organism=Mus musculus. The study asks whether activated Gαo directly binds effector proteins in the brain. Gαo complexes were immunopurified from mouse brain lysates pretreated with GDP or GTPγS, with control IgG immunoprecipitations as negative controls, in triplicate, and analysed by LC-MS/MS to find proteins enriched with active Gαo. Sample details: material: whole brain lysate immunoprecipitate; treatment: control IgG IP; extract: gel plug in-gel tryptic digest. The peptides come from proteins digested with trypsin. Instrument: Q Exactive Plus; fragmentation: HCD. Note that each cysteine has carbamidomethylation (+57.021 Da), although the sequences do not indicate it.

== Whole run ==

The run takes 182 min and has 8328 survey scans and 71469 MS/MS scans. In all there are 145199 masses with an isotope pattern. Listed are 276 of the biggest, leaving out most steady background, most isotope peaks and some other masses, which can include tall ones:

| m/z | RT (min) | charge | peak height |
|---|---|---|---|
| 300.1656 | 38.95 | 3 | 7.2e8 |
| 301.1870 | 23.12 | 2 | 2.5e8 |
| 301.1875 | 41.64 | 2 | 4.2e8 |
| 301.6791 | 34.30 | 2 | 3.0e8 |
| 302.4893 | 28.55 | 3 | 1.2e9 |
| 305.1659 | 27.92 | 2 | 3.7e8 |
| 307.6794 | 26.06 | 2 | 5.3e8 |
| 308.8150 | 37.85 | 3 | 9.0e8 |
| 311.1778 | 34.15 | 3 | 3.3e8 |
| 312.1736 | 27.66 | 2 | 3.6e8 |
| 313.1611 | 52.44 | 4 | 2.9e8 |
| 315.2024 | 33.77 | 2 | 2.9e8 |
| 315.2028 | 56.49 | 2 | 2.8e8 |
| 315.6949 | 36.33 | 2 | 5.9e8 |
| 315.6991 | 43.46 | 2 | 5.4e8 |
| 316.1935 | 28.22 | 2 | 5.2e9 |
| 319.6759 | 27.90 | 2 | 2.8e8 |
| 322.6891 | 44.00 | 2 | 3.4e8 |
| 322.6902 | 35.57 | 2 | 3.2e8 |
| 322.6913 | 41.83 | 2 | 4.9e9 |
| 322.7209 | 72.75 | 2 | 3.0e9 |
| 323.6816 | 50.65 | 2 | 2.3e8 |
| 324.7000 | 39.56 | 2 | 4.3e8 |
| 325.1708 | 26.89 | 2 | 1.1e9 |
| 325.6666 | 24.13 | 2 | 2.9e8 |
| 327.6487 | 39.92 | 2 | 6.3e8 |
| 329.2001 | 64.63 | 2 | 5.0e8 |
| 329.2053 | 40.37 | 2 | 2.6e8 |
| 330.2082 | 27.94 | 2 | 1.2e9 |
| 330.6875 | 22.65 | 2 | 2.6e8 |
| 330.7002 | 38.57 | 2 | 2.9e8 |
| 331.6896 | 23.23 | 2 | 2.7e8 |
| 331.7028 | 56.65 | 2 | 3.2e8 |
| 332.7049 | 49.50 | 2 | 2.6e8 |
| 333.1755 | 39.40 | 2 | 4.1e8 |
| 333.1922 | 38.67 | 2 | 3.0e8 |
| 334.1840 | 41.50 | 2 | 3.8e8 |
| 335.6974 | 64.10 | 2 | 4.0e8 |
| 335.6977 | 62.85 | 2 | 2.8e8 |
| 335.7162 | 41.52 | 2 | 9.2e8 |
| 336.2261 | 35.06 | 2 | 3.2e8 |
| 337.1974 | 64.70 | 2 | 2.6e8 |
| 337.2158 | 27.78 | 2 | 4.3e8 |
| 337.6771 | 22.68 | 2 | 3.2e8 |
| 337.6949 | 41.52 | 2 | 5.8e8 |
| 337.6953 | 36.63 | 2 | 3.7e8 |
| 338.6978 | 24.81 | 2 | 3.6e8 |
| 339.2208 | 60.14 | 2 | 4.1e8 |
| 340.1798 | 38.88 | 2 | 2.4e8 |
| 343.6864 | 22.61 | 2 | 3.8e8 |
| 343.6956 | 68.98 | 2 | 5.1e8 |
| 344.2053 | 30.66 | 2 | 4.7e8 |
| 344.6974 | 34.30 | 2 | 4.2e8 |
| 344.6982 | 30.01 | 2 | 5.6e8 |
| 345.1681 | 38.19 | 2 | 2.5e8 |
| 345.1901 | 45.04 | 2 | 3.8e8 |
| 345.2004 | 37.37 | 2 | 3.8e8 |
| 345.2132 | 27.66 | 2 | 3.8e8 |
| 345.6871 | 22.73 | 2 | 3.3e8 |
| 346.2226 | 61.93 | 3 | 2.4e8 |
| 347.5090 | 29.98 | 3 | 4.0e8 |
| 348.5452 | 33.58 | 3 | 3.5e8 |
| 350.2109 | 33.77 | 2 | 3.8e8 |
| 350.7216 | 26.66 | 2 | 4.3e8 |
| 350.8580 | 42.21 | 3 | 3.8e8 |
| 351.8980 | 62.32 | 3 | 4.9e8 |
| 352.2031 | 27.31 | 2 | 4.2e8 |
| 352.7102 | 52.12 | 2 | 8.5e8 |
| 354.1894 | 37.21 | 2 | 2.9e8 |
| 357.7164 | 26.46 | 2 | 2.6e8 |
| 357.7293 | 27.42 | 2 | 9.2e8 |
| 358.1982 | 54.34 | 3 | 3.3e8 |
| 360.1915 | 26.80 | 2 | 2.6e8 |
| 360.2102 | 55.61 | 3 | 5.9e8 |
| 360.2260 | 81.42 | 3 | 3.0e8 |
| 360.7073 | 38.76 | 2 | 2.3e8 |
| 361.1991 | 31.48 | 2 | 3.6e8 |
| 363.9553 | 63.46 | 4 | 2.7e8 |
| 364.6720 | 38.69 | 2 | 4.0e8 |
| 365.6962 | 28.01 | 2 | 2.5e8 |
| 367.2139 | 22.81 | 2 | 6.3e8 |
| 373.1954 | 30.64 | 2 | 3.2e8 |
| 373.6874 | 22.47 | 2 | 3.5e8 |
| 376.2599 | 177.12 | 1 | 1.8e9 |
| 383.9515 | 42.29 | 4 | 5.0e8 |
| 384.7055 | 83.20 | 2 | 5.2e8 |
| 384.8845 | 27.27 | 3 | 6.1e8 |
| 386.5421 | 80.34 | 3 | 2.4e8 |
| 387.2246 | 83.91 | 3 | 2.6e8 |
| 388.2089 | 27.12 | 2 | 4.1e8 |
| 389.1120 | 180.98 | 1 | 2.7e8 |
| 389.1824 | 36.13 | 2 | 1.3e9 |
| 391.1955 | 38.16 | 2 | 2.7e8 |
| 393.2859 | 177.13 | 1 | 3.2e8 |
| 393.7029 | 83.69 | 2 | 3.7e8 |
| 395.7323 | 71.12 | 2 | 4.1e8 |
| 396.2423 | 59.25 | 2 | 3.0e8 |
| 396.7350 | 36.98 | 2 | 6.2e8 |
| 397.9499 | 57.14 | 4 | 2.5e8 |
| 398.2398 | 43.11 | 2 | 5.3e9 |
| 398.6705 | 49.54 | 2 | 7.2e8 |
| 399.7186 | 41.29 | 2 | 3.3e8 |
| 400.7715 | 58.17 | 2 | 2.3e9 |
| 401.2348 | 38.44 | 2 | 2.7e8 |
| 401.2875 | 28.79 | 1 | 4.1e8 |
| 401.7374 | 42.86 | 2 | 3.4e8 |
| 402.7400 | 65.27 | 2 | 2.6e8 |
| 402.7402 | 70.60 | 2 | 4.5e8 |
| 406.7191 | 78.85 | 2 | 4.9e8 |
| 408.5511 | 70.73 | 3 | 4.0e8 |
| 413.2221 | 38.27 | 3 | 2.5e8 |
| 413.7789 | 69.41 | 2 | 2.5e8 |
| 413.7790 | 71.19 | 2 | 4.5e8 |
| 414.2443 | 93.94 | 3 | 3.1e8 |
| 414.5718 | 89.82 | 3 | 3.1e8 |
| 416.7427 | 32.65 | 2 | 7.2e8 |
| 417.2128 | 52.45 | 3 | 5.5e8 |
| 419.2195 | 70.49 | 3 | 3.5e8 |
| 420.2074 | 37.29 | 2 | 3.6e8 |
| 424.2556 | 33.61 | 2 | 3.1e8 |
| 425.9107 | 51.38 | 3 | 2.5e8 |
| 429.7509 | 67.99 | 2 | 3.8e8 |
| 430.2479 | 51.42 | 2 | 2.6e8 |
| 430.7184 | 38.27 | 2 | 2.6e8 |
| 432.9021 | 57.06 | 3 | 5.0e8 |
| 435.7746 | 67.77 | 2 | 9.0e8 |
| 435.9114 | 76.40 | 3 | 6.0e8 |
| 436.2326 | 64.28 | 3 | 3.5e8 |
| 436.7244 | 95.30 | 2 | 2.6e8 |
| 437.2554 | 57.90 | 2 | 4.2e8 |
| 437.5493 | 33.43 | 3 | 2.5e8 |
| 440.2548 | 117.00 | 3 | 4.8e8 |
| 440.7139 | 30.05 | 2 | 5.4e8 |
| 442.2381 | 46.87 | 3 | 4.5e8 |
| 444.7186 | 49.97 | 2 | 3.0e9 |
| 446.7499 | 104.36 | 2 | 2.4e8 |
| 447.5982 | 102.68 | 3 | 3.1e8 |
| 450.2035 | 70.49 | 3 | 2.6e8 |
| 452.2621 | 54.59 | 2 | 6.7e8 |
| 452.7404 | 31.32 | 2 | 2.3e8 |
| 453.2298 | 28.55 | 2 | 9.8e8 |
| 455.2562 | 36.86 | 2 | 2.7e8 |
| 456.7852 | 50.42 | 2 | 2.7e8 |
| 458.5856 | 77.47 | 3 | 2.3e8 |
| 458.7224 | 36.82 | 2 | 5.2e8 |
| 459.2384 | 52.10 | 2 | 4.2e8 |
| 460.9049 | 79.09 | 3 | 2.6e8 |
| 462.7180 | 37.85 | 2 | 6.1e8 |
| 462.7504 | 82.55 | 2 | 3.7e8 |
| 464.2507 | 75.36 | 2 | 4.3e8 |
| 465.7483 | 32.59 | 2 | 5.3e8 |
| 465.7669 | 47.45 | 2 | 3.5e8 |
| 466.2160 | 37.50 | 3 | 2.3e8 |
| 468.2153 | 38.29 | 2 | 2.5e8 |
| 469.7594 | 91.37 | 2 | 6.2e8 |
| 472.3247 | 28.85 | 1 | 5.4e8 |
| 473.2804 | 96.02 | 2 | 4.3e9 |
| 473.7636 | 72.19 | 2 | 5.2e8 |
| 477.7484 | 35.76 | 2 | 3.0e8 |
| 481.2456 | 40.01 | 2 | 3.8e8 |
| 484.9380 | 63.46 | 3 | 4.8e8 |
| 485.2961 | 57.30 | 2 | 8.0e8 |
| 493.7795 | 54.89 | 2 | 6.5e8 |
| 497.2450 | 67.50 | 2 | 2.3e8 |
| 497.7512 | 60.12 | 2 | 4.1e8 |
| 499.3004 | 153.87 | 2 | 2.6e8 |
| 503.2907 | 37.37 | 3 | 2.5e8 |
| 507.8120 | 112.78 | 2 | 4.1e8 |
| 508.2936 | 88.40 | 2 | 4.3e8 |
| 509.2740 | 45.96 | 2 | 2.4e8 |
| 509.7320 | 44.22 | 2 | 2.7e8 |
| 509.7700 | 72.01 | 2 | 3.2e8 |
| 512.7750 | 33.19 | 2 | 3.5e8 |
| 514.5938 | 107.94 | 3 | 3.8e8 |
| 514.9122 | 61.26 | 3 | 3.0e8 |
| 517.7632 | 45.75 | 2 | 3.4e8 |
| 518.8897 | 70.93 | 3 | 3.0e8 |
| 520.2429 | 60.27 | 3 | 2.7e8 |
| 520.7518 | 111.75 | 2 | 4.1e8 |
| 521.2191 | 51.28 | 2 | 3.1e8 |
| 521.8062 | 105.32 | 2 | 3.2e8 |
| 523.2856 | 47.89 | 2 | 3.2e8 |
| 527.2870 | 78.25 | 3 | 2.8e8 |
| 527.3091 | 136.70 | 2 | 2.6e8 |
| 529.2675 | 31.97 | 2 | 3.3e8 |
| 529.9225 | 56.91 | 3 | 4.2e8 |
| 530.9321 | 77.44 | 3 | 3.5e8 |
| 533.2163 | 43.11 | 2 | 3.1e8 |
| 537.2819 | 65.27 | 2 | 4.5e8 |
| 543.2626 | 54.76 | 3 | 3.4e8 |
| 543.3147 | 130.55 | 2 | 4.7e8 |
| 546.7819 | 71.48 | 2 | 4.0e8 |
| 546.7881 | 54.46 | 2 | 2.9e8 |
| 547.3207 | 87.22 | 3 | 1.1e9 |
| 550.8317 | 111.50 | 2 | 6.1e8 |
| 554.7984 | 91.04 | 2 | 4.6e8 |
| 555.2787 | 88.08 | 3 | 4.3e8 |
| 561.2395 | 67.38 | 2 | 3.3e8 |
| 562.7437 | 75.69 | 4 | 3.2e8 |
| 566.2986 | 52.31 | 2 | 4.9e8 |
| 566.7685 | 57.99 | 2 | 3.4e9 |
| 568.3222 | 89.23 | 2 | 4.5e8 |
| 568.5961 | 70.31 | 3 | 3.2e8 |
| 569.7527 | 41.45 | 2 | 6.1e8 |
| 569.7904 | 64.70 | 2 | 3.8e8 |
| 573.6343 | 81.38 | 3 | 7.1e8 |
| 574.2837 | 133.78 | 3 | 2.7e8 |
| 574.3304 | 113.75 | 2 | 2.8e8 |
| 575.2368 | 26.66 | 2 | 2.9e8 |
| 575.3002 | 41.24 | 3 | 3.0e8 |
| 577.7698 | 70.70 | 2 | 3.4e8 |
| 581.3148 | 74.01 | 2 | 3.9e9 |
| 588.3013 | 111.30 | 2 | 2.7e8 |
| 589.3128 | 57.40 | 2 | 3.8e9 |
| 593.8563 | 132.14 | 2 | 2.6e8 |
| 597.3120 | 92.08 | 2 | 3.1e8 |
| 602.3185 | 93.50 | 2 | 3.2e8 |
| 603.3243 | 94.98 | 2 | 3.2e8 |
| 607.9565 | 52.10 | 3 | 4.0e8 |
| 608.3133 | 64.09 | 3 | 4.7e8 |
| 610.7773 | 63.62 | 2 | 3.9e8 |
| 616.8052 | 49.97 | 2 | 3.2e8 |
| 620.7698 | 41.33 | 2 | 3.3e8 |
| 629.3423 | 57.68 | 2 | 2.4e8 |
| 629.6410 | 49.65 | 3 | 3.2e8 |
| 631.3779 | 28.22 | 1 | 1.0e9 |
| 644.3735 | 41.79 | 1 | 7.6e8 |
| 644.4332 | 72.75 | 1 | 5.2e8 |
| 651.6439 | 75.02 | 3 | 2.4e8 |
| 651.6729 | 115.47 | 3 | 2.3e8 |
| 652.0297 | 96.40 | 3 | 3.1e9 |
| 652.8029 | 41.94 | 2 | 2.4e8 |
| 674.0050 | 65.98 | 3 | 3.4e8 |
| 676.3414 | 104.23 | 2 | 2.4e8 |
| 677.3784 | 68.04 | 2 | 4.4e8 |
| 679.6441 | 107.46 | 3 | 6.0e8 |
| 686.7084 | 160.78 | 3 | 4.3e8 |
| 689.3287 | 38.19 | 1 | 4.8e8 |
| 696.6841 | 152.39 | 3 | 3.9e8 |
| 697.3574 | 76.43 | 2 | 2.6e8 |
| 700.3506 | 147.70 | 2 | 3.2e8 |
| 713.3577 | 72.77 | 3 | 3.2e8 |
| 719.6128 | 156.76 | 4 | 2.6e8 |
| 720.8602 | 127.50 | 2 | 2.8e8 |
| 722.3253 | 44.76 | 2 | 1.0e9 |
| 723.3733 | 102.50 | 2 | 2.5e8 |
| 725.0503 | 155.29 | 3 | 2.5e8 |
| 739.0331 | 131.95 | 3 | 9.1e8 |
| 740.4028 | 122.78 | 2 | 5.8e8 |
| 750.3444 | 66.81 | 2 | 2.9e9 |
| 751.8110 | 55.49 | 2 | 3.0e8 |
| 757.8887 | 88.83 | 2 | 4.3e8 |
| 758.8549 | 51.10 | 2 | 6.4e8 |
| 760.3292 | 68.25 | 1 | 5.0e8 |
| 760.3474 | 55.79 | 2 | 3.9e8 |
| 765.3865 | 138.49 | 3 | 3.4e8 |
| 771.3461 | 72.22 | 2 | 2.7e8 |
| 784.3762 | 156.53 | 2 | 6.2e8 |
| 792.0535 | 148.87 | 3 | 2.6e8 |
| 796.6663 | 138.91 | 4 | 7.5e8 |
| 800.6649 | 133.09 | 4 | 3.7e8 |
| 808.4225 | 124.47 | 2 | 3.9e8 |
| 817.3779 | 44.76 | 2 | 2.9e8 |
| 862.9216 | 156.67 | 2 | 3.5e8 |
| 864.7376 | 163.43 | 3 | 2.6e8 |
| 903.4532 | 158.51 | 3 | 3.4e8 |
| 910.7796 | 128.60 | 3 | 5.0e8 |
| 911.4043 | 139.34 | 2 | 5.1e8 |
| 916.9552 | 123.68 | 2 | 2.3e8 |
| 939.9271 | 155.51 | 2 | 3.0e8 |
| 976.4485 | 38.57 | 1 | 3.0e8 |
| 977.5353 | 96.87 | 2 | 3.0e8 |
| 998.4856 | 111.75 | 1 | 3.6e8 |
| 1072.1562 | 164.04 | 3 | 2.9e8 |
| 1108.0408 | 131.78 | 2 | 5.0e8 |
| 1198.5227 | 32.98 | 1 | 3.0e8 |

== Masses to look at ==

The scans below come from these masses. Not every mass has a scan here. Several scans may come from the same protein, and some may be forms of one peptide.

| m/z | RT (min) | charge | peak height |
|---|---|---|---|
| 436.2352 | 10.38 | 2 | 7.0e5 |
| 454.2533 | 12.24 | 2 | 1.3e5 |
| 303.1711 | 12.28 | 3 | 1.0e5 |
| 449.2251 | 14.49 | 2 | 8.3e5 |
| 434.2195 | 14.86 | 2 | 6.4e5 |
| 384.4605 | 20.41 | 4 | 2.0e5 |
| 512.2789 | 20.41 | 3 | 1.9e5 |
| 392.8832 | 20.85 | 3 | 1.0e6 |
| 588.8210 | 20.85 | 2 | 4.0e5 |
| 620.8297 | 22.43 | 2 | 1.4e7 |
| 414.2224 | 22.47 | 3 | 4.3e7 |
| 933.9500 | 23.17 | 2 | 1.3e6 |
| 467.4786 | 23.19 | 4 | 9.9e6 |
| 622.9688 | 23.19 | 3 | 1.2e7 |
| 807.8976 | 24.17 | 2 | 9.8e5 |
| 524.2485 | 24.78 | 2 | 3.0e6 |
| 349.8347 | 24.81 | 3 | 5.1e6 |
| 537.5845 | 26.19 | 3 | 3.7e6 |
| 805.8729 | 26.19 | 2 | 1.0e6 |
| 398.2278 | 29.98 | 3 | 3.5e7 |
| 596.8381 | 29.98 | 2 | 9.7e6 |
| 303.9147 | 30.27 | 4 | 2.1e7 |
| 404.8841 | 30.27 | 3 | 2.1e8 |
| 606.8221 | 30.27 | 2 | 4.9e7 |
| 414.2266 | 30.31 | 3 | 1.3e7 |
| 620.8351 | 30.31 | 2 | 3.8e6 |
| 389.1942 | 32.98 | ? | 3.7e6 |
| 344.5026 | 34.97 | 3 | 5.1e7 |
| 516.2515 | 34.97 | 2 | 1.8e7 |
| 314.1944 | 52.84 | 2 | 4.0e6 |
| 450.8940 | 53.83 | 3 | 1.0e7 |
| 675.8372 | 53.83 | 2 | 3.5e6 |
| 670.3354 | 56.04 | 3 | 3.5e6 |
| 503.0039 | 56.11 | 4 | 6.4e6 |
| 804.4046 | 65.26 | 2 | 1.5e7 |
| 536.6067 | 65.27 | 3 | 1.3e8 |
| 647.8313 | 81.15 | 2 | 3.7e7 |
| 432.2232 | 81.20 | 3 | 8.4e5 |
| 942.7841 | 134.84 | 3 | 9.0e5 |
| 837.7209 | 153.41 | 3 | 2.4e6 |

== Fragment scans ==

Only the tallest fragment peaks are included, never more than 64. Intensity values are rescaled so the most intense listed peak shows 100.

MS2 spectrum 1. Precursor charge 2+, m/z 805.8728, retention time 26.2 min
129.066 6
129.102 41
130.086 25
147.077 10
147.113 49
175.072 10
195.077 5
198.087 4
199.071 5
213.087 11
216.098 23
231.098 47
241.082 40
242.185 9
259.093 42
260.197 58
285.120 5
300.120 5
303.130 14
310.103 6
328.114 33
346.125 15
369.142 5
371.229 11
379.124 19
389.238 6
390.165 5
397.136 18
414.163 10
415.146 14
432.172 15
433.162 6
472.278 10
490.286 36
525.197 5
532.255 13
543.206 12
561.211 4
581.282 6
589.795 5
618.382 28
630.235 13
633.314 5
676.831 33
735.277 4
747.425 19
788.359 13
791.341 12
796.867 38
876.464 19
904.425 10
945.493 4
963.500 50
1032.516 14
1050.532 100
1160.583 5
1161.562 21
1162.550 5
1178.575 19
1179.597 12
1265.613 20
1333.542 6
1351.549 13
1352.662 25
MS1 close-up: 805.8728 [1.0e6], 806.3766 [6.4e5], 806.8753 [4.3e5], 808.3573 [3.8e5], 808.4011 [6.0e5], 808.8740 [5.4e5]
Fragment ions:
ion	m/z
y9	1050.53
y2	260.20
y8	963.50
y1	147.11
a2	231.10
b2	259.09
y1-H2O	129.10
b2-H2O	241.08
p-H2O^2+	796.87
y4	490.29
y12^2+	676.83
b3-H2O	328.11
y5	618.38
y1-NH3	130.09
y12	1352.66
int SQ	216.10
y10-NH3	1161.56
y11	1265.61
y7	876.46
y6	747.43
int ESSQ	432.17
b3	346.13
y9-H2O	1032.52
b4-H2O	415.15
int SSQ	303.13
b6-H2O	630.24
b12	1351.55
b5-H2O	543.21
y3-H2O	371.23
int SS-CO	147.08
int SS	175.07
y4-H2O	472.28
y2-H2O	242.19
y3	389.24
b12-H2O	1333.54
y10-NH3^2+	581.28
y10-H2O	1160.58
y11^2+	633.31
int SSQS	390.17
int SSQ-H2O	285.12
y10^2+	589.80
y8-H2O	945.49
b7	735.28
int SQ-H2O	198.09
b5	561.21
Top hit: EESSQSSEEKTELK
ID confidence: very high
From: Ankyrin-2 (Ank2, Q8C8R3)

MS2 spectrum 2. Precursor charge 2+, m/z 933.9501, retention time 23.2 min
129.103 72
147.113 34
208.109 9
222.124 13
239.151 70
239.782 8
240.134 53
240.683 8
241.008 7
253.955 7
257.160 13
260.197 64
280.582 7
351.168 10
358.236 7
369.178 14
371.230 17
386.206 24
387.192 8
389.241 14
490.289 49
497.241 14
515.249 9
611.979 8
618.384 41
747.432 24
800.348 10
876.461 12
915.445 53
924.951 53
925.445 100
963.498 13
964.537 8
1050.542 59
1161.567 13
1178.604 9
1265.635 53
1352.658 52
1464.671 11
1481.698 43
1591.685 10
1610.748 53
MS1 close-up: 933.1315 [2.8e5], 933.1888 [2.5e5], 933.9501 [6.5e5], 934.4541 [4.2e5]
Against scan 1, this peptide measures about 256.15 Da heavier. Shared peaks include that scan's y4, y5, y6, y7, y8, y9, y11 and y12. Moved by the same mass: that scan's b2 to 515.25 (b4 here).
Fragment ions:
ion	m/z
p-NH3^2+	925.45
y1-H2O	129.10
b2-H2O	239.15
y2	260.20
y9	1050.54
b2-NH3	240.13
y14	1610.75
y11	1265.64
p-H2O^2+	924.95
y12	1352.66
y4	490.29
y13	1481.70
y5	618.38
y1	147.11
b3	386.21
y6	747.43
y3-H2O	371.23
y3	389.24
b3-NH3	369.18
b4-H2O	497.24
y8	963.50
y10-NH3	1161.57
b2	257.16
y7	876.46
y13-NH3	1464.67
b7-NH3	800.35
b4	515.25
y10	1178.60
int KEE	387.19
Top hit: QKEESSQSSEEKTELK
ID confidence: very high
From: Ankyrin-2 (Ank2, Q8C8R3)

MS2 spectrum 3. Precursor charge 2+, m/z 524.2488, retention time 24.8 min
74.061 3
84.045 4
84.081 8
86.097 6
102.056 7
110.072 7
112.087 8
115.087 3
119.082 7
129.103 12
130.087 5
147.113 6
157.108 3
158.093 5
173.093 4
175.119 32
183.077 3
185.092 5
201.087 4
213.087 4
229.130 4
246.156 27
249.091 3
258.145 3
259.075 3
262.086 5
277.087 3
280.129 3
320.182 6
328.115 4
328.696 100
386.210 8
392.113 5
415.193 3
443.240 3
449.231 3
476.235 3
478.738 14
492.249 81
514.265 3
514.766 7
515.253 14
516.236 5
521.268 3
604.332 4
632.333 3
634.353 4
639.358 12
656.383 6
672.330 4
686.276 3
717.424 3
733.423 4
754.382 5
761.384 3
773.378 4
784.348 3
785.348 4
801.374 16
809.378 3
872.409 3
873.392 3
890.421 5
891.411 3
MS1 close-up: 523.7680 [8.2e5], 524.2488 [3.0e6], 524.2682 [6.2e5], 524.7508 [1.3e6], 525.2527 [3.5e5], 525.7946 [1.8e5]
Fragment ions:
ion	m/z
y5^2+	328.70
p-CH4SO^2+	492.25
y1	175.12
y5-NH3	639.36
R-NH3 immonium	112.09
y6^2+	386.21
E immonium	102.06
y5	656.38
y5-NH3^2+	320.18
y6-NH3	754.38
y1-NH3	158.09
b3	392.11
b2-CH4SO	213.09
b3-CH4SO	328.12
E-H2O immonium	84.05
b2	277.09
y3-NH3	443.24
y1-H2O	157.11
a2	249.09
b2-H2O	259.08
b7-CH4SO	809.38
Top hit: M[Oxidation]EDPVRER
ID confidence: high
From: Ankyrin-2 (Ank2, Q8C8R3)
Another precursor seems to contribute: REESLGEAR [z=2] - y2 246.16, b3 415.19, y6 632.33, b6 672.33, y7 761.38, b7 801.37, b8 872.41, y8 890.42

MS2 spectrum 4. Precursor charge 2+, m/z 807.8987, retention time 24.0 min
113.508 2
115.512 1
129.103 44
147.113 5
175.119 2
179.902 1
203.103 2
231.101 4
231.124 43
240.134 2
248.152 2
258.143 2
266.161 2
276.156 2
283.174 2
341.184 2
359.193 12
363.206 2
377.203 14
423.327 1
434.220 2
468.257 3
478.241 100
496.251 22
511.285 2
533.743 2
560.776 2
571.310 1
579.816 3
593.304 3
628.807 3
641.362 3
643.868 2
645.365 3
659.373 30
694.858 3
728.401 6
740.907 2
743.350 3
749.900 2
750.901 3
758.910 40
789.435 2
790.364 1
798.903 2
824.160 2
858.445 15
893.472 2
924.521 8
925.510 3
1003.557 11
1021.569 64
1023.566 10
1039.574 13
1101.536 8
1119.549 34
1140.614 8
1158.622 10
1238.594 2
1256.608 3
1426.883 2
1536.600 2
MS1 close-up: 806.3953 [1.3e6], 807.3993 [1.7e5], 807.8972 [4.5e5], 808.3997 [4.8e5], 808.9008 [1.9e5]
Fragment ions:
ion	m/z
b4-H2O	478.24
y10-H3PO4	1021.57
y1-H2O	129.10
p-H3PO4^2+	758.91
y10	1119.55
y6	659.37
b4	496.25
b8-H3PO4	858.45
y3	377.20
b3	359.19
y11-H3PO4	1158.62
y10-H2O	1101.54
y9-H3PO4	924.52
b11-H3PO4	1140.61
y7-H3PO4	728.40
y1	147.11
b2	231.10
y6-H2O	641.36
b5	593.30
y11	1256.61
y11^2+	628.81
y11-H3PO4^2+	579.82
a4	468.26
b7	789.44
b11	1238.59
y10-H3PO4^2+	511.29
int KH	266.16
a2	203.10
p-H2O^2+	798.90
y2	276.16
y2-H2O	258.14
b3-H2O	341.18
y12-H3PO4^2+	643.87
Top hit: TEKHPPVS[Phospho]PGKTEK
ID confidence: very high
From: Ankyrin-2 (Ank2, Q8C8R3)

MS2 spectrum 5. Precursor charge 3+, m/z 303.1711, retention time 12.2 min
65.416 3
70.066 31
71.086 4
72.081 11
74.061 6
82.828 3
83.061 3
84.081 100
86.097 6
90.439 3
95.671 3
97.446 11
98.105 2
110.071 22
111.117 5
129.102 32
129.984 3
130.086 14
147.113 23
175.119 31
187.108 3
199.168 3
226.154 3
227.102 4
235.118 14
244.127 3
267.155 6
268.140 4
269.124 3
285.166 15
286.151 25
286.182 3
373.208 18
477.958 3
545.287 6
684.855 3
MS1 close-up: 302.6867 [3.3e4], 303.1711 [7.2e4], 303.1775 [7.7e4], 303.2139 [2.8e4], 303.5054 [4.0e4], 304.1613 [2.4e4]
Fragment ions:
ion	m/z
K-NH3 immonium	84.08
y1-H2O	129.10
P immonium	70.07
y1	147.11
H immonium	110.07
y3	373.21
y1-NH3	130.09
y1^2+	74.06
y5	545.29
b2	226.15
y3^2+	187.11
Top hit: KPHTAPEK
ID confidence: high
From: Ankyrin-2 (Ank2, Q8C8R3)

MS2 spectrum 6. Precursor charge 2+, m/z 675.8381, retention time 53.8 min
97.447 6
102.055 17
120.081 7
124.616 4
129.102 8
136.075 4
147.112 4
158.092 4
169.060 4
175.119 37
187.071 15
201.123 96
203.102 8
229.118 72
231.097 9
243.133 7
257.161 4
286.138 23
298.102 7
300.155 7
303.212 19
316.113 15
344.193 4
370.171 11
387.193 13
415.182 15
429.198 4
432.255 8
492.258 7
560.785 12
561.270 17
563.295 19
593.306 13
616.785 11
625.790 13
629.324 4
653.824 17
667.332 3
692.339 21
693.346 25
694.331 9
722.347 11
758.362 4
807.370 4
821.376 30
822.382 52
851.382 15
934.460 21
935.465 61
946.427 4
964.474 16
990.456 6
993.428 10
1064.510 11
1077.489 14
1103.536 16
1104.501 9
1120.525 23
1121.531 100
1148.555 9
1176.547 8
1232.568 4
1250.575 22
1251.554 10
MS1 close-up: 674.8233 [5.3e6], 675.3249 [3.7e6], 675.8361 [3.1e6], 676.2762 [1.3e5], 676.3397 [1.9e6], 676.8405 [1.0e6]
Fragment ions:
ion	m/z
y1	175.12
E immonium	102.06
y8	964.47
y9-NH3	1103.54
y7	851.38
b9	1077.49
b3	387.19
y5	593.31
y9^2+	560.79
y6	722.35
b3-NH3	370.17
b2	231.10
a10	1148.56
a2	203.10
b10	1176.55
y4	492.26
b8	990.46
b6	758.36
y3-NH3	344.19
y2-NH3	257.16
y1-NH3	158.09
b5	629.32
p-NH3^2+	667.33
Top hit: TERIEETMSVR
ID confidence: very high
From: Ankyrin-2 (Ank2, Q8C8R3)
Another precursor seems to contribute: VEGELEEMERK [z=2] - y1 147.11, b2 229.12, b3 286.14, y2 303.21, b4 415.18, y3 432.26, y4 563.30, y5 692.34, y6 821.38, y7 934.46, y9 1120.53

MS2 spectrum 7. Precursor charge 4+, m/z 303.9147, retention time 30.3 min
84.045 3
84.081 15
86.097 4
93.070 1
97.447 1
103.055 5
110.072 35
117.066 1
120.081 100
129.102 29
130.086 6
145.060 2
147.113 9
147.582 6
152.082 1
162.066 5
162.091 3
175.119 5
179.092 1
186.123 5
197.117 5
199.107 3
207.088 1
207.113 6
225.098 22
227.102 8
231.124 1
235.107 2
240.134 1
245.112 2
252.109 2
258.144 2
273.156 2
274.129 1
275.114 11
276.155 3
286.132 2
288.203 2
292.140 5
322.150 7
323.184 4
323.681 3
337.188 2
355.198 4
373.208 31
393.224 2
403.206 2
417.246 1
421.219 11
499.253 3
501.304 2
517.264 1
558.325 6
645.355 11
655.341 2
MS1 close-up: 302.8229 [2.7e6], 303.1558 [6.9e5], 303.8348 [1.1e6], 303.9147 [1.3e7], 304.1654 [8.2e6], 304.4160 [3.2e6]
Fragment ions:
ion	m/z
F immonium	120.08
H immonium	110.07
y3	373.21
y1-H2O	129.10
b2	225.10
K-NH3 immonium	84.08
y6	645.36
b4	421.22
y1	147.11
int PE	227.10
b3	322.15
y5	558.33
int FS-CO	207.11
y1-NH3	130.09
int GK	186.12
y6^2+	323.18
y3-H2O	355.20
int PE-CO	199.11
y2	276.16
E-H2O immonium	84.05
b4-H2O	403.21
a4	393.22
y2-H2O	258.14
int SGK	273.16
int FS	235.11
int SG	145.06
y4	501.30
b2-H2O	207.09
int SG-CO	117.07
Top hit: HSPVFSGKPEK
ID confidence: very high
From: Ankyrin-2 (Ank2, Q8C8R3)

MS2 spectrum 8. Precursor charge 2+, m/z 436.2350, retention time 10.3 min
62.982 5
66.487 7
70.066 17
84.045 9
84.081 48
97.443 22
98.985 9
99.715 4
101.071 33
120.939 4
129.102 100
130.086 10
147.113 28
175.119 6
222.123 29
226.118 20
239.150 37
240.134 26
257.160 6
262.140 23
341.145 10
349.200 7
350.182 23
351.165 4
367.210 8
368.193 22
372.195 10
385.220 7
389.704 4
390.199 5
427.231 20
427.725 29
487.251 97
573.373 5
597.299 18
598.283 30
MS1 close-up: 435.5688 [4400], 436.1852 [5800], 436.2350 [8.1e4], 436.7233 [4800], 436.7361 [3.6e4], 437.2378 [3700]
Fragment ions:
ion	m/z
y1-H2O	129.10
y4	487.25
K-NH3 immonium	84.08
b2-H2O	239.15
a1	101.07
y5-NH3	598.28
p-NH3^2+	427.73
y1	147.11
b2-NH3	240.13
y2	262.14
b3-NH3	368.19
p-H2O^2+	427.23
int QP	226.12
y5-H2O	597.30
P immonium	70.07
int PQD	341.15
y1-NH3	130.09
Q-NH3 immonium	84.05
b3-H2O	367.21
b3	385.22
b2	257.16
y3	390.20
Top hit: QKQPQDK
ID confidence: high
From: Ankyrin-2 (Ank2, Q8C8R3)

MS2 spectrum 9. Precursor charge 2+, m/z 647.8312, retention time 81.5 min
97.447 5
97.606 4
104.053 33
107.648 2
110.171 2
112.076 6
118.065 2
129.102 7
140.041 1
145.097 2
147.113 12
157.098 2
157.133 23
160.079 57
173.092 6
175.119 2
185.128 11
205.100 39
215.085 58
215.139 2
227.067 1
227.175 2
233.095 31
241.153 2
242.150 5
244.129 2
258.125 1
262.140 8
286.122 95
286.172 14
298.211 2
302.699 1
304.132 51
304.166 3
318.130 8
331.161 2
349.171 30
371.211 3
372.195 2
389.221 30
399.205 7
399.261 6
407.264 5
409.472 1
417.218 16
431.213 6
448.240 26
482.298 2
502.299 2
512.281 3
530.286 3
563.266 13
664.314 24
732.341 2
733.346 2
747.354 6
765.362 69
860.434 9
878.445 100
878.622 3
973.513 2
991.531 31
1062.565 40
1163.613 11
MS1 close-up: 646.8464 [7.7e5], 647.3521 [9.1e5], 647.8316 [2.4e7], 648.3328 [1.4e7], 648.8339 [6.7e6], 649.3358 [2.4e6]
Fragment ions:
ion	m/z
y8	878.45
b3-H2O	286.12
y7	765.36
b2-H2O	215.09
b3	304.13
y10	1062.57
a2	205.10
M immonium	104.05
y9	991.53
b2	233.10
y3	349.17
a4	389.22
y4	448.24
y6	664.31
int AI-CO	157.13
b4	417.22
y5	563.27
y1	147.11
int AI	185.13
y11	1163.61
y8-H2O	860.43
int TTD	318.13
y2	262.14
b4-H2O	399.21
y1-H2O	129.10
int TAIL	399.26
y7-H2O	747.35
y4-NH3	431.21
int TA	173.09
int LT	215.14
y9-H2O	973.51
int IL	227.18
int TA-CO	145.10
y2-H2O	244.13
int AIL	298.21
y3-H2O	331.16
Top hit: MTAILTTDVSDK
ID confidence: very high
From: Ankyrin-2 (Ank2, Q8C8R3)

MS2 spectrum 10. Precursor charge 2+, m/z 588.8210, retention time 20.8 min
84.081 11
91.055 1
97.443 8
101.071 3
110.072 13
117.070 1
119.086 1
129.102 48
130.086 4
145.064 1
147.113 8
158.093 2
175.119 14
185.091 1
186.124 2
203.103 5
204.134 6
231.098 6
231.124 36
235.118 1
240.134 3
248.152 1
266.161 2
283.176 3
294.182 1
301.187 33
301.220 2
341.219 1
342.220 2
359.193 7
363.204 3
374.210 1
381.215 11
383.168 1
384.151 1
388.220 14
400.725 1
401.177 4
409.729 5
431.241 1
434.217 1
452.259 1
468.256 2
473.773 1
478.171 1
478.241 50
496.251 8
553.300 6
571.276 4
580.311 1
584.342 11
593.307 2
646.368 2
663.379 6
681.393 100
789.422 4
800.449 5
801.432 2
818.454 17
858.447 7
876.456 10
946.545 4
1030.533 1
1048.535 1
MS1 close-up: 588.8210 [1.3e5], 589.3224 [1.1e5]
Compared with scan 4, the neutral mass is about 438.16 Da lighter. The peaks in common include scan 4's b2, b3, b4, b5, b7 and y1. Shifted by that mass, divided by the ion's charge: that scan's y10 to 681.39 (y7 here), y11 to 818.45 (y8 here), y11^2+ to 409.73 (y8^2+ here).
Fragment ions:
ion	m/z
y7	681.39
b4-H2O	478.24
y1-H2O	129.10
y3	301.19
y8	818.45
y4	388.22
H immonium	110.07
K-NH3 immonium	84.08
int PPVS	381.22
y6	584.34
b8	876.46
y1	147.11
b4	496.25
b3	359.19
b8-H2O	858.45
b2	231.10
y2	204.13
y7-H2O	663.38
a2	203.10
y8-H2O	800.45
y8^2+	409.73
b7	789.42
y1-NH3	130.09
y9	946.55
y3-H2O	283.18
b5	593.31
int KH	266.16
y2-H2O	186.12
a4	468.26
y8-NH3	801.43
int PPV	294.18
int HP	235.12
y9^2+	473.77
int HPPV	431.24
b10	1030.53
y8-H2O^2+	400.73
p-NH3^2+	580.31
int SP	185.09
Top hit: TEKHPPVSPGK
ID confidence: very high
From: Ankyrin-2 (Ank2, Q8C8R3)

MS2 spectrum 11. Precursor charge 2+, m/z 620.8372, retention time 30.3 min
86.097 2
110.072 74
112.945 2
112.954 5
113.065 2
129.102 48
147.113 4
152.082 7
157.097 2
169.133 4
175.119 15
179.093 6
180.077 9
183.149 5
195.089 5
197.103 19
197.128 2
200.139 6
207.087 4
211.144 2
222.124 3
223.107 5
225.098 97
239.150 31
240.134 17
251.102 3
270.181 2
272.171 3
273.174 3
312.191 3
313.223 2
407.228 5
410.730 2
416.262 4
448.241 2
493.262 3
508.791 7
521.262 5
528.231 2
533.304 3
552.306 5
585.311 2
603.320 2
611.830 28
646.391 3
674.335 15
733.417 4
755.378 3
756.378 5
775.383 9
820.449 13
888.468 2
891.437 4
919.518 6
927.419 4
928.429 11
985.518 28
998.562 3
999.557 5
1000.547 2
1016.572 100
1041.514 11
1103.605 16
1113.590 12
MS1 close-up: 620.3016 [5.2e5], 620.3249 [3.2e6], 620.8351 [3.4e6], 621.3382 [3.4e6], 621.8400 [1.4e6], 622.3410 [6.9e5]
Fragment ions:
ion	m/z
y9	1016.57
b2	225.10
H immonium	110.07
p-H2O^2+	611.83
a2	197.10
y10	1103.61
y1	175.12
y7	820.45
y9^2+	508.79
y8	919.52
y10^2+	552.31
b2-H2O	207.09
int PV-CO	169.13
y6	733.42
y4	533.30
y9-H2O	998.56
y5	646.39
int PV	197.13
L/I immonium	86.10
y7^2+	410.73
Top hit: HSPVSSLKTER
ID confidence: very high
From: Ankyrin-2 (Ank2, Q8C8R3)

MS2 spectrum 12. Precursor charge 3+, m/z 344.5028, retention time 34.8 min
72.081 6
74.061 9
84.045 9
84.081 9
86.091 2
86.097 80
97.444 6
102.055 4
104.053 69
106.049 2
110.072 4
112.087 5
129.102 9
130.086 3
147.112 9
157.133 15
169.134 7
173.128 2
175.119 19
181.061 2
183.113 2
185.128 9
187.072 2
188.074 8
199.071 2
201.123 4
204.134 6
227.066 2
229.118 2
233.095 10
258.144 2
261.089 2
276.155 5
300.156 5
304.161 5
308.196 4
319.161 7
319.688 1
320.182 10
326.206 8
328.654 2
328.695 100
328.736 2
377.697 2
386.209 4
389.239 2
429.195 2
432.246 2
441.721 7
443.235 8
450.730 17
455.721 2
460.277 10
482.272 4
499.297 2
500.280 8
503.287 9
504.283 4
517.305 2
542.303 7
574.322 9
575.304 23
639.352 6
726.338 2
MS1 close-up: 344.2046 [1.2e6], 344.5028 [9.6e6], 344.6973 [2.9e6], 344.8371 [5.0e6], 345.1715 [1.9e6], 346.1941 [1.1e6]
Relative to scan 3, the neutral mass is about 16.00 Da lighter. Shared peaks include scan 3's y1, y5^2+ and y6^2+. Moved by the same mass: that scan's b2 to 261.09.
Fragment ions:
ion	m/z
y5^2+	328.70
M immonium	104.05
y1	175.12
y7^2+	450.73
a2	233.10
y5-NH3^2+	320.18
E-H2O immonium	84.05
y3-NH3	443.24
y7-H2O^2+	441.72
y4-NH3	542.30
y5-NH3	639.35
V immonium	72.08
y2	304.16
R-NH3 immonium	112.09
y6^2+	386.21
int PVRE	482.27
E immonium	102.06
b2	261.09
y6-NH3^2+	377.70
b7^2+	429.20
y5-H2O^2+	319.69
Top hit: MEDPVRER
ID confidence: very high
From: Ankyrin-2 (Ank2, Q8C8R3)

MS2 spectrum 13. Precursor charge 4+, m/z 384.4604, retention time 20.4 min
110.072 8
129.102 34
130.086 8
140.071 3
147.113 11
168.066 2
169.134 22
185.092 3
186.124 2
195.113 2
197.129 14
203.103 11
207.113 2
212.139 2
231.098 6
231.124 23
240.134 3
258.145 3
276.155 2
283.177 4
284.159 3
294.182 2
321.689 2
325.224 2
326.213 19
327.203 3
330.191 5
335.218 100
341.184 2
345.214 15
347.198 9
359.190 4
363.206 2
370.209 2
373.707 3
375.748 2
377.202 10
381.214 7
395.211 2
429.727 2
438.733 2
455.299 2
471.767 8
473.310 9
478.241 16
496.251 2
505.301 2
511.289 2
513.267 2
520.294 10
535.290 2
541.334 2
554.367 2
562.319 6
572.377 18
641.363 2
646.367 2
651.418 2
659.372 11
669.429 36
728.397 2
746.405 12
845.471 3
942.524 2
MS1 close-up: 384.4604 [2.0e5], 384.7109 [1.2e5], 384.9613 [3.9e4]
Relative to scan 4, the neutral mass is about 79.97 Da lighter. Shared peaks include that scan's b2, b3, b4, y1, y2, y3 and y6.
Fragment ions:
ion	m/z
y1-H2O	129.10
b4-H2O	478.24
y7	746.41
a2	203.10
y6	659.37
y1	147.11
y3	377.20
y10^2+	520.29
y10^3+	347.20
y1-NH3	130.09
y9^2+	471.77
H immonium	110.07
int PPVS	381.21
y5	562.32
b2	231.10
y6^2+	330.19
b3	359.19
int PGK	283.18
int PVS	284.16
y8	845.47
y7^2+	373.71
y2-H2O	258.15
b4	496.25
y7-H2O	728.40
y4	505.30
y9	942.52
b8^2+	438.73
b8-H2O^2+	429.73
int PPV	294.18
b3-H2O	341.18
int PGKTE	513.27
y6-H2O	641.36
y2	276.16
int SPGK	370.21
int PPVSPG	535.29
b7^2+	395.21
y10-H2O^2+	511.29
Top hit: TEKHPPVSPGKTEK
ID confidence: very high
From: Ankyrin-2 (Ank2, Q8C8R3)

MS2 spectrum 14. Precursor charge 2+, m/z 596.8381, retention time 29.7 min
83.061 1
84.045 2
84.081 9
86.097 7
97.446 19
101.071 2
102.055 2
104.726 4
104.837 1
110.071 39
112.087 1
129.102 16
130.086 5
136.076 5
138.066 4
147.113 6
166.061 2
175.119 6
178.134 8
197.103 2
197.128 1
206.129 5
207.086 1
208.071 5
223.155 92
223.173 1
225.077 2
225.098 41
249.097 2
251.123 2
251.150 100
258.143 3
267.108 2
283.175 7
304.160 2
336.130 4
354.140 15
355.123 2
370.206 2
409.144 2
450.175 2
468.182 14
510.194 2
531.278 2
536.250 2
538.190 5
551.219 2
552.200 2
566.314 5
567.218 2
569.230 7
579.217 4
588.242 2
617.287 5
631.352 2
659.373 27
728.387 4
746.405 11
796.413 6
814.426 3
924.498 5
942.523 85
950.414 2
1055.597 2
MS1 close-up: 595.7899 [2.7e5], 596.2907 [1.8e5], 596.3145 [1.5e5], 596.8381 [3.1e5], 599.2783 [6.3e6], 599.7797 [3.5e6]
Fragment ions:
ion	m/z
b2	251.15
a2	223.16
y9	942.52
H immonium	110.07
y6	659.37
y1-H2O	129.10
y7	746.41
K-NH3 immonium	84.08
int PGK	283.18
L/I immonium	86.10
y1	147.11
y1-NH3	130.09
y7-H2O	728.39
y2-H2O	258.14
int SPGK	370.21
E-H2O immonium	84.05
y10	1055.60
b6	631.35
E immonium	102.06
int PV	197.13
Top hit: HLPVSPGKTEK
ID confidence: very high
From: Ankyrin-2 (Ank2, Q8C8R3)

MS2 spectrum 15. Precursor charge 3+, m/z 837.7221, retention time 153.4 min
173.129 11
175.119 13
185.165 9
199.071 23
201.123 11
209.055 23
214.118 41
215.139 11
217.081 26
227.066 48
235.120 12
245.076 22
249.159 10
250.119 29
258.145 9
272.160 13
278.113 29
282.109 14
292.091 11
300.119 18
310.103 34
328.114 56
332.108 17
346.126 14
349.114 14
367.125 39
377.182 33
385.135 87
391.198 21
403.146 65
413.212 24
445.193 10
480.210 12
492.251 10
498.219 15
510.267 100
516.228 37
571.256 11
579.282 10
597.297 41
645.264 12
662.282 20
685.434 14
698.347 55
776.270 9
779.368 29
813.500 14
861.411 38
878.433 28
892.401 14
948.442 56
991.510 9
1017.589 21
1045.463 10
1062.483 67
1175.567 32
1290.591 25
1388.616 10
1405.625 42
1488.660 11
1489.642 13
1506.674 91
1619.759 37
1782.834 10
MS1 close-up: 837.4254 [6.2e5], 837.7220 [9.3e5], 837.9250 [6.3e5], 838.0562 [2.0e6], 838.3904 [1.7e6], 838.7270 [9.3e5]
Fragment ions:
ion	m/z
y4	510.27
y13	1506.67
b4-H2O	385.14
y9	1062.48
b4	403.15
b3-H2O	328.11
y8	948.44
y6	698.35
b2-H2O	227.07
y12	1405.63
y5	597.30
int VN	214.12
y7	861.41
y14	1619.76
b5	516.23
int VNY	377.18
y10	1175.57
int NY-CO	250.12
int NY	278.11
a2	217.08
y11	1290.59
y3	413.21
b2	245.08
int NYL	391.20
int TDD	332.11
b5-H2O	498.22
b3	346.13
b8	892.40
int TGL	272.16
y13-NH3	1489.64
int PH	235.12
y13-H2O	1488.66
int LT	215.14
y9-NH3	1045.46
int LTDD	445.19
y15	1782.83
y4-H2O	492.25
y5-H2O	579.28
y2-H2O	258.15
Top hit: [Acetyl]-DSTGLVNYLTDDLNSYTSPHEK
ID confidence: high
From: Ankyrin-2 (Ank2, Q8C8R3)

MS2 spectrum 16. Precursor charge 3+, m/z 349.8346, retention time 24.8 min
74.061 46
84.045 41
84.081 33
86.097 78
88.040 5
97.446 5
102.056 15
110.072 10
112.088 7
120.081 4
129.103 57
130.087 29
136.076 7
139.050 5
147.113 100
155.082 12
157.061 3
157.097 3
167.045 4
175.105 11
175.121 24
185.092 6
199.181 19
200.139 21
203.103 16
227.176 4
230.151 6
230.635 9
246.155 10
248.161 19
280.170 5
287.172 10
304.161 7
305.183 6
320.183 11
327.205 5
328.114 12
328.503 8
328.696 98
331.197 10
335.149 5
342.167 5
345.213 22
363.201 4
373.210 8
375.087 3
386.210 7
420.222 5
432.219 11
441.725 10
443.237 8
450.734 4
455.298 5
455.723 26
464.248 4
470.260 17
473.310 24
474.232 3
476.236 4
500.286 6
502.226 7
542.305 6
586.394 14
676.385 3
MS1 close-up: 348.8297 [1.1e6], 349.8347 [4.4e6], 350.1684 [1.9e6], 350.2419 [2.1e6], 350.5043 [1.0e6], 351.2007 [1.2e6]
Same neutral mass as scan 3, at another charge and at about the same time. The peaks in common include that scan's y1, y5^2+ and y6^2+.
Fragment ions:
ion	m/z
y5^2+	328.70
E-H2O immonium	84.05
y1	175.12
E immonium	102.06
b3-CH4SO	328.11
y5-NH3^2+	320.18
y7-H2O^2+	441.73
y3^2+	230.64
p-CH4SO^3+	328.50
y3-NH3	443.24
R-NH3 immonium	112.09
y2	304.16
y6^2+	386.21
y4-NH3	542.31
y4^2+	280.17
D immonium	88.04
y7^2+	450.73
Top hit: M[Oxidation]EDPVRER
ID confidence: very high
From: Ankyrin-2 (Ank2, Q8C8R3)

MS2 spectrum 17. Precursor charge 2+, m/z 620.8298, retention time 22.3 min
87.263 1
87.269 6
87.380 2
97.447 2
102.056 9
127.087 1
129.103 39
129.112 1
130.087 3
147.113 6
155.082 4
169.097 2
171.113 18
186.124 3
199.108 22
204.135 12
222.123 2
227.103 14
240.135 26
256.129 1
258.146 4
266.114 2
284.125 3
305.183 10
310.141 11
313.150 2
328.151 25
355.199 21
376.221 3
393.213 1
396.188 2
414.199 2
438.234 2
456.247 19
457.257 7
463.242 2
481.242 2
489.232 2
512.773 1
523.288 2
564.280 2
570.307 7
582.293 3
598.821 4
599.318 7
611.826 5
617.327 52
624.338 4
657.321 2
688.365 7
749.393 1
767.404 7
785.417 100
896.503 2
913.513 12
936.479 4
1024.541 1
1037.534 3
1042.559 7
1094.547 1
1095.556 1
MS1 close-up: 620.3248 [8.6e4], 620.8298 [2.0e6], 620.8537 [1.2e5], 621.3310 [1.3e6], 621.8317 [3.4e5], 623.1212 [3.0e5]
Fragment ions:
ion	m/z
y9	785.42
y7	617.33
y1-H2O	129.10
int EK-H2O	240.14
b3	328.15
b2	199.11
int PEK	355.20
b4	456.25
a2	171.11
int PE	227.10
y10	913.51
y2	204.14
b3-H2O	310.14
y3	305.18
E immonium	102.06
y8	688.37
y10^2+	457.26
y12^2+	570.31
y7-H2O	599.32
y11	1042.56
y9-H2O	767.40
y1	147.11
p-H2O^2+	611.83
b10	936.48
b6	624.34
int EK	258.15
int PG	155.08
y2-H2O	186.12
b11	1037.53
y1-NH3	130.09
y4	376.22
int PAPGSA	481.24
b4-H2O	438.23
int PA	169.10
int PGSAT	414.20
int APGS	313.15
int PEKPA	523.29
b12 iso1	1095.56
b12	1094.55
y9^2+	393.21
y11-H2O^2+	512.77
y11-H2O	1024.54
int PG-CO	127.09
Top hit: TPEKPAPGSATGK
ID confidence: very high
From: Ankyrin-2 (Ank2, Q8C8R3)

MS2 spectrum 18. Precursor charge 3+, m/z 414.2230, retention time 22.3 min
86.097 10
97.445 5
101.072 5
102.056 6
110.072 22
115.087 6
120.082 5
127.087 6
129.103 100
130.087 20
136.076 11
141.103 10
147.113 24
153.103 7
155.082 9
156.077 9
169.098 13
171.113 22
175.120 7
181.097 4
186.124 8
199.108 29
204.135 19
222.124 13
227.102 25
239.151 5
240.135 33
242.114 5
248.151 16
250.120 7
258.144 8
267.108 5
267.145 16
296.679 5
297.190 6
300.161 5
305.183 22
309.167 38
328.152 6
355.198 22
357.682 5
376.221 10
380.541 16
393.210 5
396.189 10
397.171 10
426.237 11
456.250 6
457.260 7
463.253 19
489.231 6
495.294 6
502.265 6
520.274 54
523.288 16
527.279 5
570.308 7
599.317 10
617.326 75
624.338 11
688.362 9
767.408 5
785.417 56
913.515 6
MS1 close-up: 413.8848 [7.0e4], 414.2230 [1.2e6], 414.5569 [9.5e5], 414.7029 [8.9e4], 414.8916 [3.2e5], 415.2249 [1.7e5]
Same neutral mass as scan 17, at another charge and at about the same time. Shared peaks include that scan's y4, y7, y8, y9, y9^2+, y10, y10^2+ and y12^2+.
Fragment ions:
ion	m/z
y1-H2O	129.10
y7	617.33
y9	785.42
y6	520.27
y7^2+	309.17
int EK-H2O	240.14
b2	199.11
int PE	227.10
y1	147.11
a2	171.11
y3	305.18
int PEK	355.20
y1-NH3	130.09
y2	204.14
y5	463.25
int PEKPA	523.29
y12^3+	380.54
int PA	169.10
int EKPA	426.24
b6	624.34
int PA-CO	141.10
y4	376.22
y7-H2O	599.32
y8	688.36
int PG	155.08
int EK	258.14
y2-H2O	186.12
y10^2+	457.26
y12^2+	570.31
E immonium	102.06
b4	456.25
b3	328.15
int PG-CO	127.09
y10	913.52
y6-H2O	502.27
int PGS	242.11
y9-H2O	767.41
y9^2+	393.21
b2-H2O	181.10
Top hit: TPEKPAPGSATGK
ID confidence: very high
From: Ankyrin-2 (Ank2, Q8C8R3)

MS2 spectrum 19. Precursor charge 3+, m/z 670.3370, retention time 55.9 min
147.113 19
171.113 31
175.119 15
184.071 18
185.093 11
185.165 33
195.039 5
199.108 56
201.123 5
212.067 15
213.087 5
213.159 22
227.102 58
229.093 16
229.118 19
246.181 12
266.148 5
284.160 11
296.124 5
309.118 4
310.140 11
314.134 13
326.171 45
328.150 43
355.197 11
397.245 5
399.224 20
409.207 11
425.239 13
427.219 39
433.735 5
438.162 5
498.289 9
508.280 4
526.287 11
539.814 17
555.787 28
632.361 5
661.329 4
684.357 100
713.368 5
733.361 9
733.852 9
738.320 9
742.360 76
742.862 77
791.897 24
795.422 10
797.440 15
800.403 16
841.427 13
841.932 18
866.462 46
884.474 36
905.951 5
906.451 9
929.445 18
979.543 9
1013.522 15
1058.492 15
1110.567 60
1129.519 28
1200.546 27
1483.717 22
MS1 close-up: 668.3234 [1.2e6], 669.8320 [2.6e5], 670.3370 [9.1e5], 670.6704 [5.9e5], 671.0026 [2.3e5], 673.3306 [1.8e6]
Fragment ions:
ion	m/z
y14^2+ iso1	742.86
y14^2+	742.36
b2	199.11
int PEV	326.17
b3	328.15
b4	427.22
a2	171.11
y10	1129.52
y11	1200.55
y15^2+	791.90
y14	1483.72
a4	399.22
y1	147.11
y8	929.45
y16^2+ iso1	841.93
y7	800.40
y9	1058.49
int PEVV	425.24
y16^2+	841.43
int PSVA	355.20
b5	526.29
b3-H2O	310.14
b4-H2O	409.21
int VPS	284.16
y14-H2O^2+	733.36
a5	498.29
y14-NH3^2+	733.85
y17^2+ iso1	906.45
int VPS-H2O	266.15
y6	713.37
y17^2+	905.95
b5-H2O	508.28
Top hit: TPEVVPSVAAEESHRGSEK
ID confidence: very high
From: Ankyrin-2 (Ank2, Q8C8R3)

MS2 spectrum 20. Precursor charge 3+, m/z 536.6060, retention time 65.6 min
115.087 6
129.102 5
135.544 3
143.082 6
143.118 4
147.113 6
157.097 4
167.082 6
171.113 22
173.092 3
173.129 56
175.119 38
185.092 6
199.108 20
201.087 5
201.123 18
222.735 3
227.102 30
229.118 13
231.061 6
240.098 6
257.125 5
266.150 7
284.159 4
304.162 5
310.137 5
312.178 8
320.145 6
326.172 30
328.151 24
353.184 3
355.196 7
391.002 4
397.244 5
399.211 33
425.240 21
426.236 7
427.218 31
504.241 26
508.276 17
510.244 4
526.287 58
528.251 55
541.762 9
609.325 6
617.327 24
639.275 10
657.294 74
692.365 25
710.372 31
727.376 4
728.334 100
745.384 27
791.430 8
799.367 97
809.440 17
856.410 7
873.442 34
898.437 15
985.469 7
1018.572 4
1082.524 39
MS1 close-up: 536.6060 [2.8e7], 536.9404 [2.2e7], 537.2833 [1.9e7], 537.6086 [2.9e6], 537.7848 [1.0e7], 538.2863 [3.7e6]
Relative to scan 19, this peptide measures about 401.19 Da lighter. Recurring here: that scan's b2, b3, b4 and b5. Shifted by that mass: scan 19's y6 to 312.18 (y2 here), y7 to 399.21 (y3 here), y8 to 528.25 (y4 here), y9 to 657.29 (y5 here), y10 to 728.33 (y6 here).
Fragment ions:
ion	m/z
y6	728.33
y7	799.37
y5	657.29
b5	526.29
y4	528.25
y10	1082.52
y1	175.12
y3	399.21
b4	427.22
b7	710.37
int PE	227.10
int PEV	326.17
b7-H2O	692.37
b3	328.15
a2	171.11
int PEVV	425.24
b2	199.11
b5-H2O	508.28
b8	809.44
y8	898.44
int EV	229.12
y10^2+	541.76
b8-H2O	791.43
y2	312.18
int VPS-H2O	266.15
y9	985.47
int PSVA	355.20
int PSVAA	426.24
int PS-H2O	167.08
int PS	185.09
int PEVVPS	609.33
int AA-CO	115.09
int AA	143.08
y5-H2O^2+	320.15
int AE	201.09
b3-H2O	310.14
y4-H2O	510.24
int VPS	284.16
int PS-CO	157.10
int AE-CO	173.09
Top hit: TPEVVPSVAAEESHR
ID confidence: very high
From: Ankyrin-2 (Ank2, Q8C8R3)
Another precursor seems to contribute: SLQQLAEER [z=2] - b2 201.12, y2 304.16, y4 504.24, y5 617.33, y6 745.38, y7 873.44

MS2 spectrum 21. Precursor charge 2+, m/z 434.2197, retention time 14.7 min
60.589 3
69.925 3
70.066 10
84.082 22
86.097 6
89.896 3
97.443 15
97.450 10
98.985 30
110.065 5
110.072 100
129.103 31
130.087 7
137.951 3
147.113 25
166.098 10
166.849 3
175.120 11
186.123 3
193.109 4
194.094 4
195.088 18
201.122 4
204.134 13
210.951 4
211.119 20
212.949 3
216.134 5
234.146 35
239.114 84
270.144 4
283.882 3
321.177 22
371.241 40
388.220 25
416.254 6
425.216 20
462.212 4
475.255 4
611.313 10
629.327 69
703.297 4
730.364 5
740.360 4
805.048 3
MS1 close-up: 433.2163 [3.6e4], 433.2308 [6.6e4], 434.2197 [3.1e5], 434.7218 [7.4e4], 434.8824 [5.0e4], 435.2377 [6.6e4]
Fragment ions:
ion	m/z
H immonium	110.07
b2	239.11
y7	629.33
y1-H2O	129.10
y4	388.22
y1	147.11
K-NH3 immonium	84.08
a2	211.12
p-H2O^2+	425.22
y2	204.13
y7-H2O	611.31
P immonium	70.07
y1-NH3	130.09
y5	475.26
b5-H2O	462.21
y2-H2O	186.12
Top hit: HTPGSPSGK
ID confidence: very high
From: Ankyrin-2 (Ank2, Q8C8R3)

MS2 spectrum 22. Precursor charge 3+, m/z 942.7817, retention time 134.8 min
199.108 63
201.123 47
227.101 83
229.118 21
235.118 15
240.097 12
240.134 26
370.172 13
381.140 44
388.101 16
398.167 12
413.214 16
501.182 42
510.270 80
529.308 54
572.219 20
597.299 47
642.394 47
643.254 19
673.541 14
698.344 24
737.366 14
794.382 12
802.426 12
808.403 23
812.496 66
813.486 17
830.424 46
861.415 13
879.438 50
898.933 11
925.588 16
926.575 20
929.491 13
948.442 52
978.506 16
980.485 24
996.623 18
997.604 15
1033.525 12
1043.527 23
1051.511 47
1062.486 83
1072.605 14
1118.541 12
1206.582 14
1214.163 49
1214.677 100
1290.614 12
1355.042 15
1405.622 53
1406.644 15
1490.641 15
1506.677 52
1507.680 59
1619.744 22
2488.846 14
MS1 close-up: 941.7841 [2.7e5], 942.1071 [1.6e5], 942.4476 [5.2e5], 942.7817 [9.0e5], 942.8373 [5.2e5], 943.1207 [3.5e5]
Fragment ions:
ion	m/z
y9	1062.49
y4	510.27
y13 iso1	1507.68
y12	1405.62
y13	1506.68
y8	948.44
a2	201.12
y5	597.30
b8	830.42
y6	698.34
b10	1043.53
y14	1619.74
b2	229.12
y3	413.21
b11	1206.58
b9	929.49
y7	861.42
y11	1290.61
a8	802.43
Top hit: VEKDSTGLVNYLTDDLNSYTSPHEK isolated at M+1
ID confidence: moderate
Other contenders: VEKDSTGLVN[Deamidated]YLTDDLNSYTSPHEK (very low)
From: Ankyrin-2 (Ank2, Q8C8R3)

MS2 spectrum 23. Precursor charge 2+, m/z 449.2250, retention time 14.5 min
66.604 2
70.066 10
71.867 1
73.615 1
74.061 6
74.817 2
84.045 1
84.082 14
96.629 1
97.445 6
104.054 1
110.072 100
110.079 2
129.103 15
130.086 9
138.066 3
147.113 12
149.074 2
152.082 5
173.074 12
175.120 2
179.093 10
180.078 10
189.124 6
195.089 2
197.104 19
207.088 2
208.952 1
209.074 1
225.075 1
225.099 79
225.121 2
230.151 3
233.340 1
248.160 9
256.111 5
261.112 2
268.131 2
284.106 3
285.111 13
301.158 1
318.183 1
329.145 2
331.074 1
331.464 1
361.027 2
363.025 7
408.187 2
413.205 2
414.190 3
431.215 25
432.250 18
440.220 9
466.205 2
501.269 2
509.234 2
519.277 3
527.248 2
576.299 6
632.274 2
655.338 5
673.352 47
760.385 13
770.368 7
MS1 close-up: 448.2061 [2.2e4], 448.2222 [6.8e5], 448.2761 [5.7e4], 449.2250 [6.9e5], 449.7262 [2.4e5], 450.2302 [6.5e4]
Fragment ions:
ion	m/z
H immonium	110.07
b2	225.10
y7	673.35
a2	197.10
y4	432.25
y1-H2O	129.10
K-NH3 immonium	84.08
y8	760.39
y1	147.11
P immonium	70.07
p-H2O^2+	440.22
y2	248.16
y1-NH3	130.09
y6	576.30
T immonium	74.06
y7-H2O	655.34
y2-H2O	230.15
y5	519.28
b2-H2O	207.09
b5	466.21
b7-H2O	632.27
int SPGS	329.15
y5-H2O	501.27
int PGSPST	527.25
Top hit: HSPGSPSTK
ID confidence: very high
From: Ankyrin-2 (Ank2, Q8C8R3)

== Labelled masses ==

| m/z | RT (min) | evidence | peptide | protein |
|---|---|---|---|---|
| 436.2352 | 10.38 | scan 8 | QKQPQDK | Ank2 |
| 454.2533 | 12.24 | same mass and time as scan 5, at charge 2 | KPHTAPEK | Ank2 |
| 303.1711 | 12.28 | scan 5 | KPHTAPEK | Ank2 |
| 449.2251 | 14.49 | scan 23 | HSPGSPSTK | Ank2 |
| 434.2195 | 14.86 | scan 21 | HTPGSPSGK | Ank2 |
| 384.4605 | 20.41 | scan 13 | TEKHPPVSPGKTEK | Ank2 |
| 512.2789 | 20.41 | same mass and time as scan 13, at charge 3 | TEKHPPVSPGKTEK | Ank2 |
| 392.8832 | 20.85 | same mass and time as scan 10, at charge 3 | TEKHPPVSPGK | Ank2 |
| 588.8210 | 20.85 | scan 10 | TEKHPPVSPGK | Ank2 |
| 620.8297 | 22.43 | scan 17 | TPEKPAPGSATGK | Ank2 |
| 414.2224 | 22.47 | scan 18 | TPEKPAPGSATGK | Ank2 |
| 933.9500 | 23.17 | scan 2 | QKEESSQSSEEKTELK | Ank2 |
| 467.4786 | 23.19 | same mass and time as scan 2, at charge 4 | QKEESSQSSEEKTELK | Ank2 |
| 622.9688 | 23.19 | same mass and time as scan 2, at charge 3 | QKEESSQSSEEKTELK | Ank2 |
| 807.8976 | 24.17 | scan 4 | TEKHPPVS[Phospho]PGKTEK | Ank2 |
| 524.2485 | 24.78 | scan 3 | M[Oxidation]EDPVRER | Ank2 |
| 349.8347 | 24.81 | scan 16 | M[Oxidation]EDPVRER | Ank2 |
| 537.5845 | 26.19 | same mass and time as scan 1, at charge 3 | EESSQSSEEKTELK | Ank2 |
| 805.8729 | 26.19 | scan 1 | EESSQSSEEKTELK | Ank2 |
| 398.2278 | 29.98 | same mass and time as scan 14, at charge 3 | HLPVSPGKTEK | Ank2 |
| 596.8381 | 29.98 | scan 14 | HLPVSPGKTEK | Ank2 |
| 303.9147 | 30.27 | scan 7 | HSPVFSGKPEK | Ank2 |
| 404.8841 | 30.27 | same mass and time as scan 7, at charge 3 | HSPVFSGKPEK | Ank2 |
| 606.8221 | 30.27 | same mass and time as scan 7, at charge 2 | HSPVFSGKPEK | Ank2 |
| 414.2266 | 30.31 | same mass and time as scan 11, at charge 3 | HSPVSSLKTER | Ank2 |
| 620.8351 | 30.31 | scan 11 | HSPVSSLKTER | Ank2 |
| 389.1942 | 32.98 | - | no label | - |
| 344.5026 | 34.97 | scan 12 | MEDPVRER | Ank2 |
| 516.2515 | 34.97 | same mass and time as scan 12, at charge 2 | MEDPVRER | Ank2 |
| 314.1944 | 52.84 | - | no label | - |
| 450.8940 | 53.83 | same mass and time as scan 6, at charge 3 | TERIEETMSVR | Ank2 |
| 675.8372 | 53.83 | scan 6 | TERIEETMSVR | Ank2 |
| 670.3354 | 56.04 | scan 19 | TPEVVPSVAAEESHRGSEK | Ank2 |
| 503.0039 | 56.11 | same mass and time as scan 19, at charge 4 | TPEVVPSVAAEESHRGSEK | Ank2 |
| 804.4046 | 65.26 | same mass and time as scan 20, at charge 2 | TPEVVPSVAAEESHR | Ank2 |
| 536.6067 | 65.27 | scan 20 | TPEVVPSVAAEESHR | Ank2 |
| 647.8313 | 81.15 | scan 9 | MTAILTTDVSDK | Ank2 |
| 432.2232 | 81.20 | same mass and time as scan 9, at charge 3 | MTAILTTDVSDK | Ank2 |
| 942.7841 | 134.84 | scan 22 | VEKDSTGLVNYLTDDLNSYTSPHEK isolated at M+1 (uncertain) | Ank2 |
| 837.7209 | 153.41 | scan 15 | [Acetyl]-DSTGLVNYLTDDLNSYTSPHEK | Ank2 |

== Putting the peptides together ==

- Scans 1, 2, 3, 4, 5, 6, 7, 8, 9, 10, 11, 12, 13, 14, 15, 16, 17, 18, 19, 20, 21, 22 and 23: 19 peptides of Ankyrin-2 (Ank2, Q8C8R3). These scans cover residues 1484-1495, 1595-1627, 1681-1696, 1827-1846, 1850-1869, 1882-1895, 1905-1917, 1921-1931, 1941-1951, 1978-1984, 2043-2050 and 2059-2077 of its 3898 residues.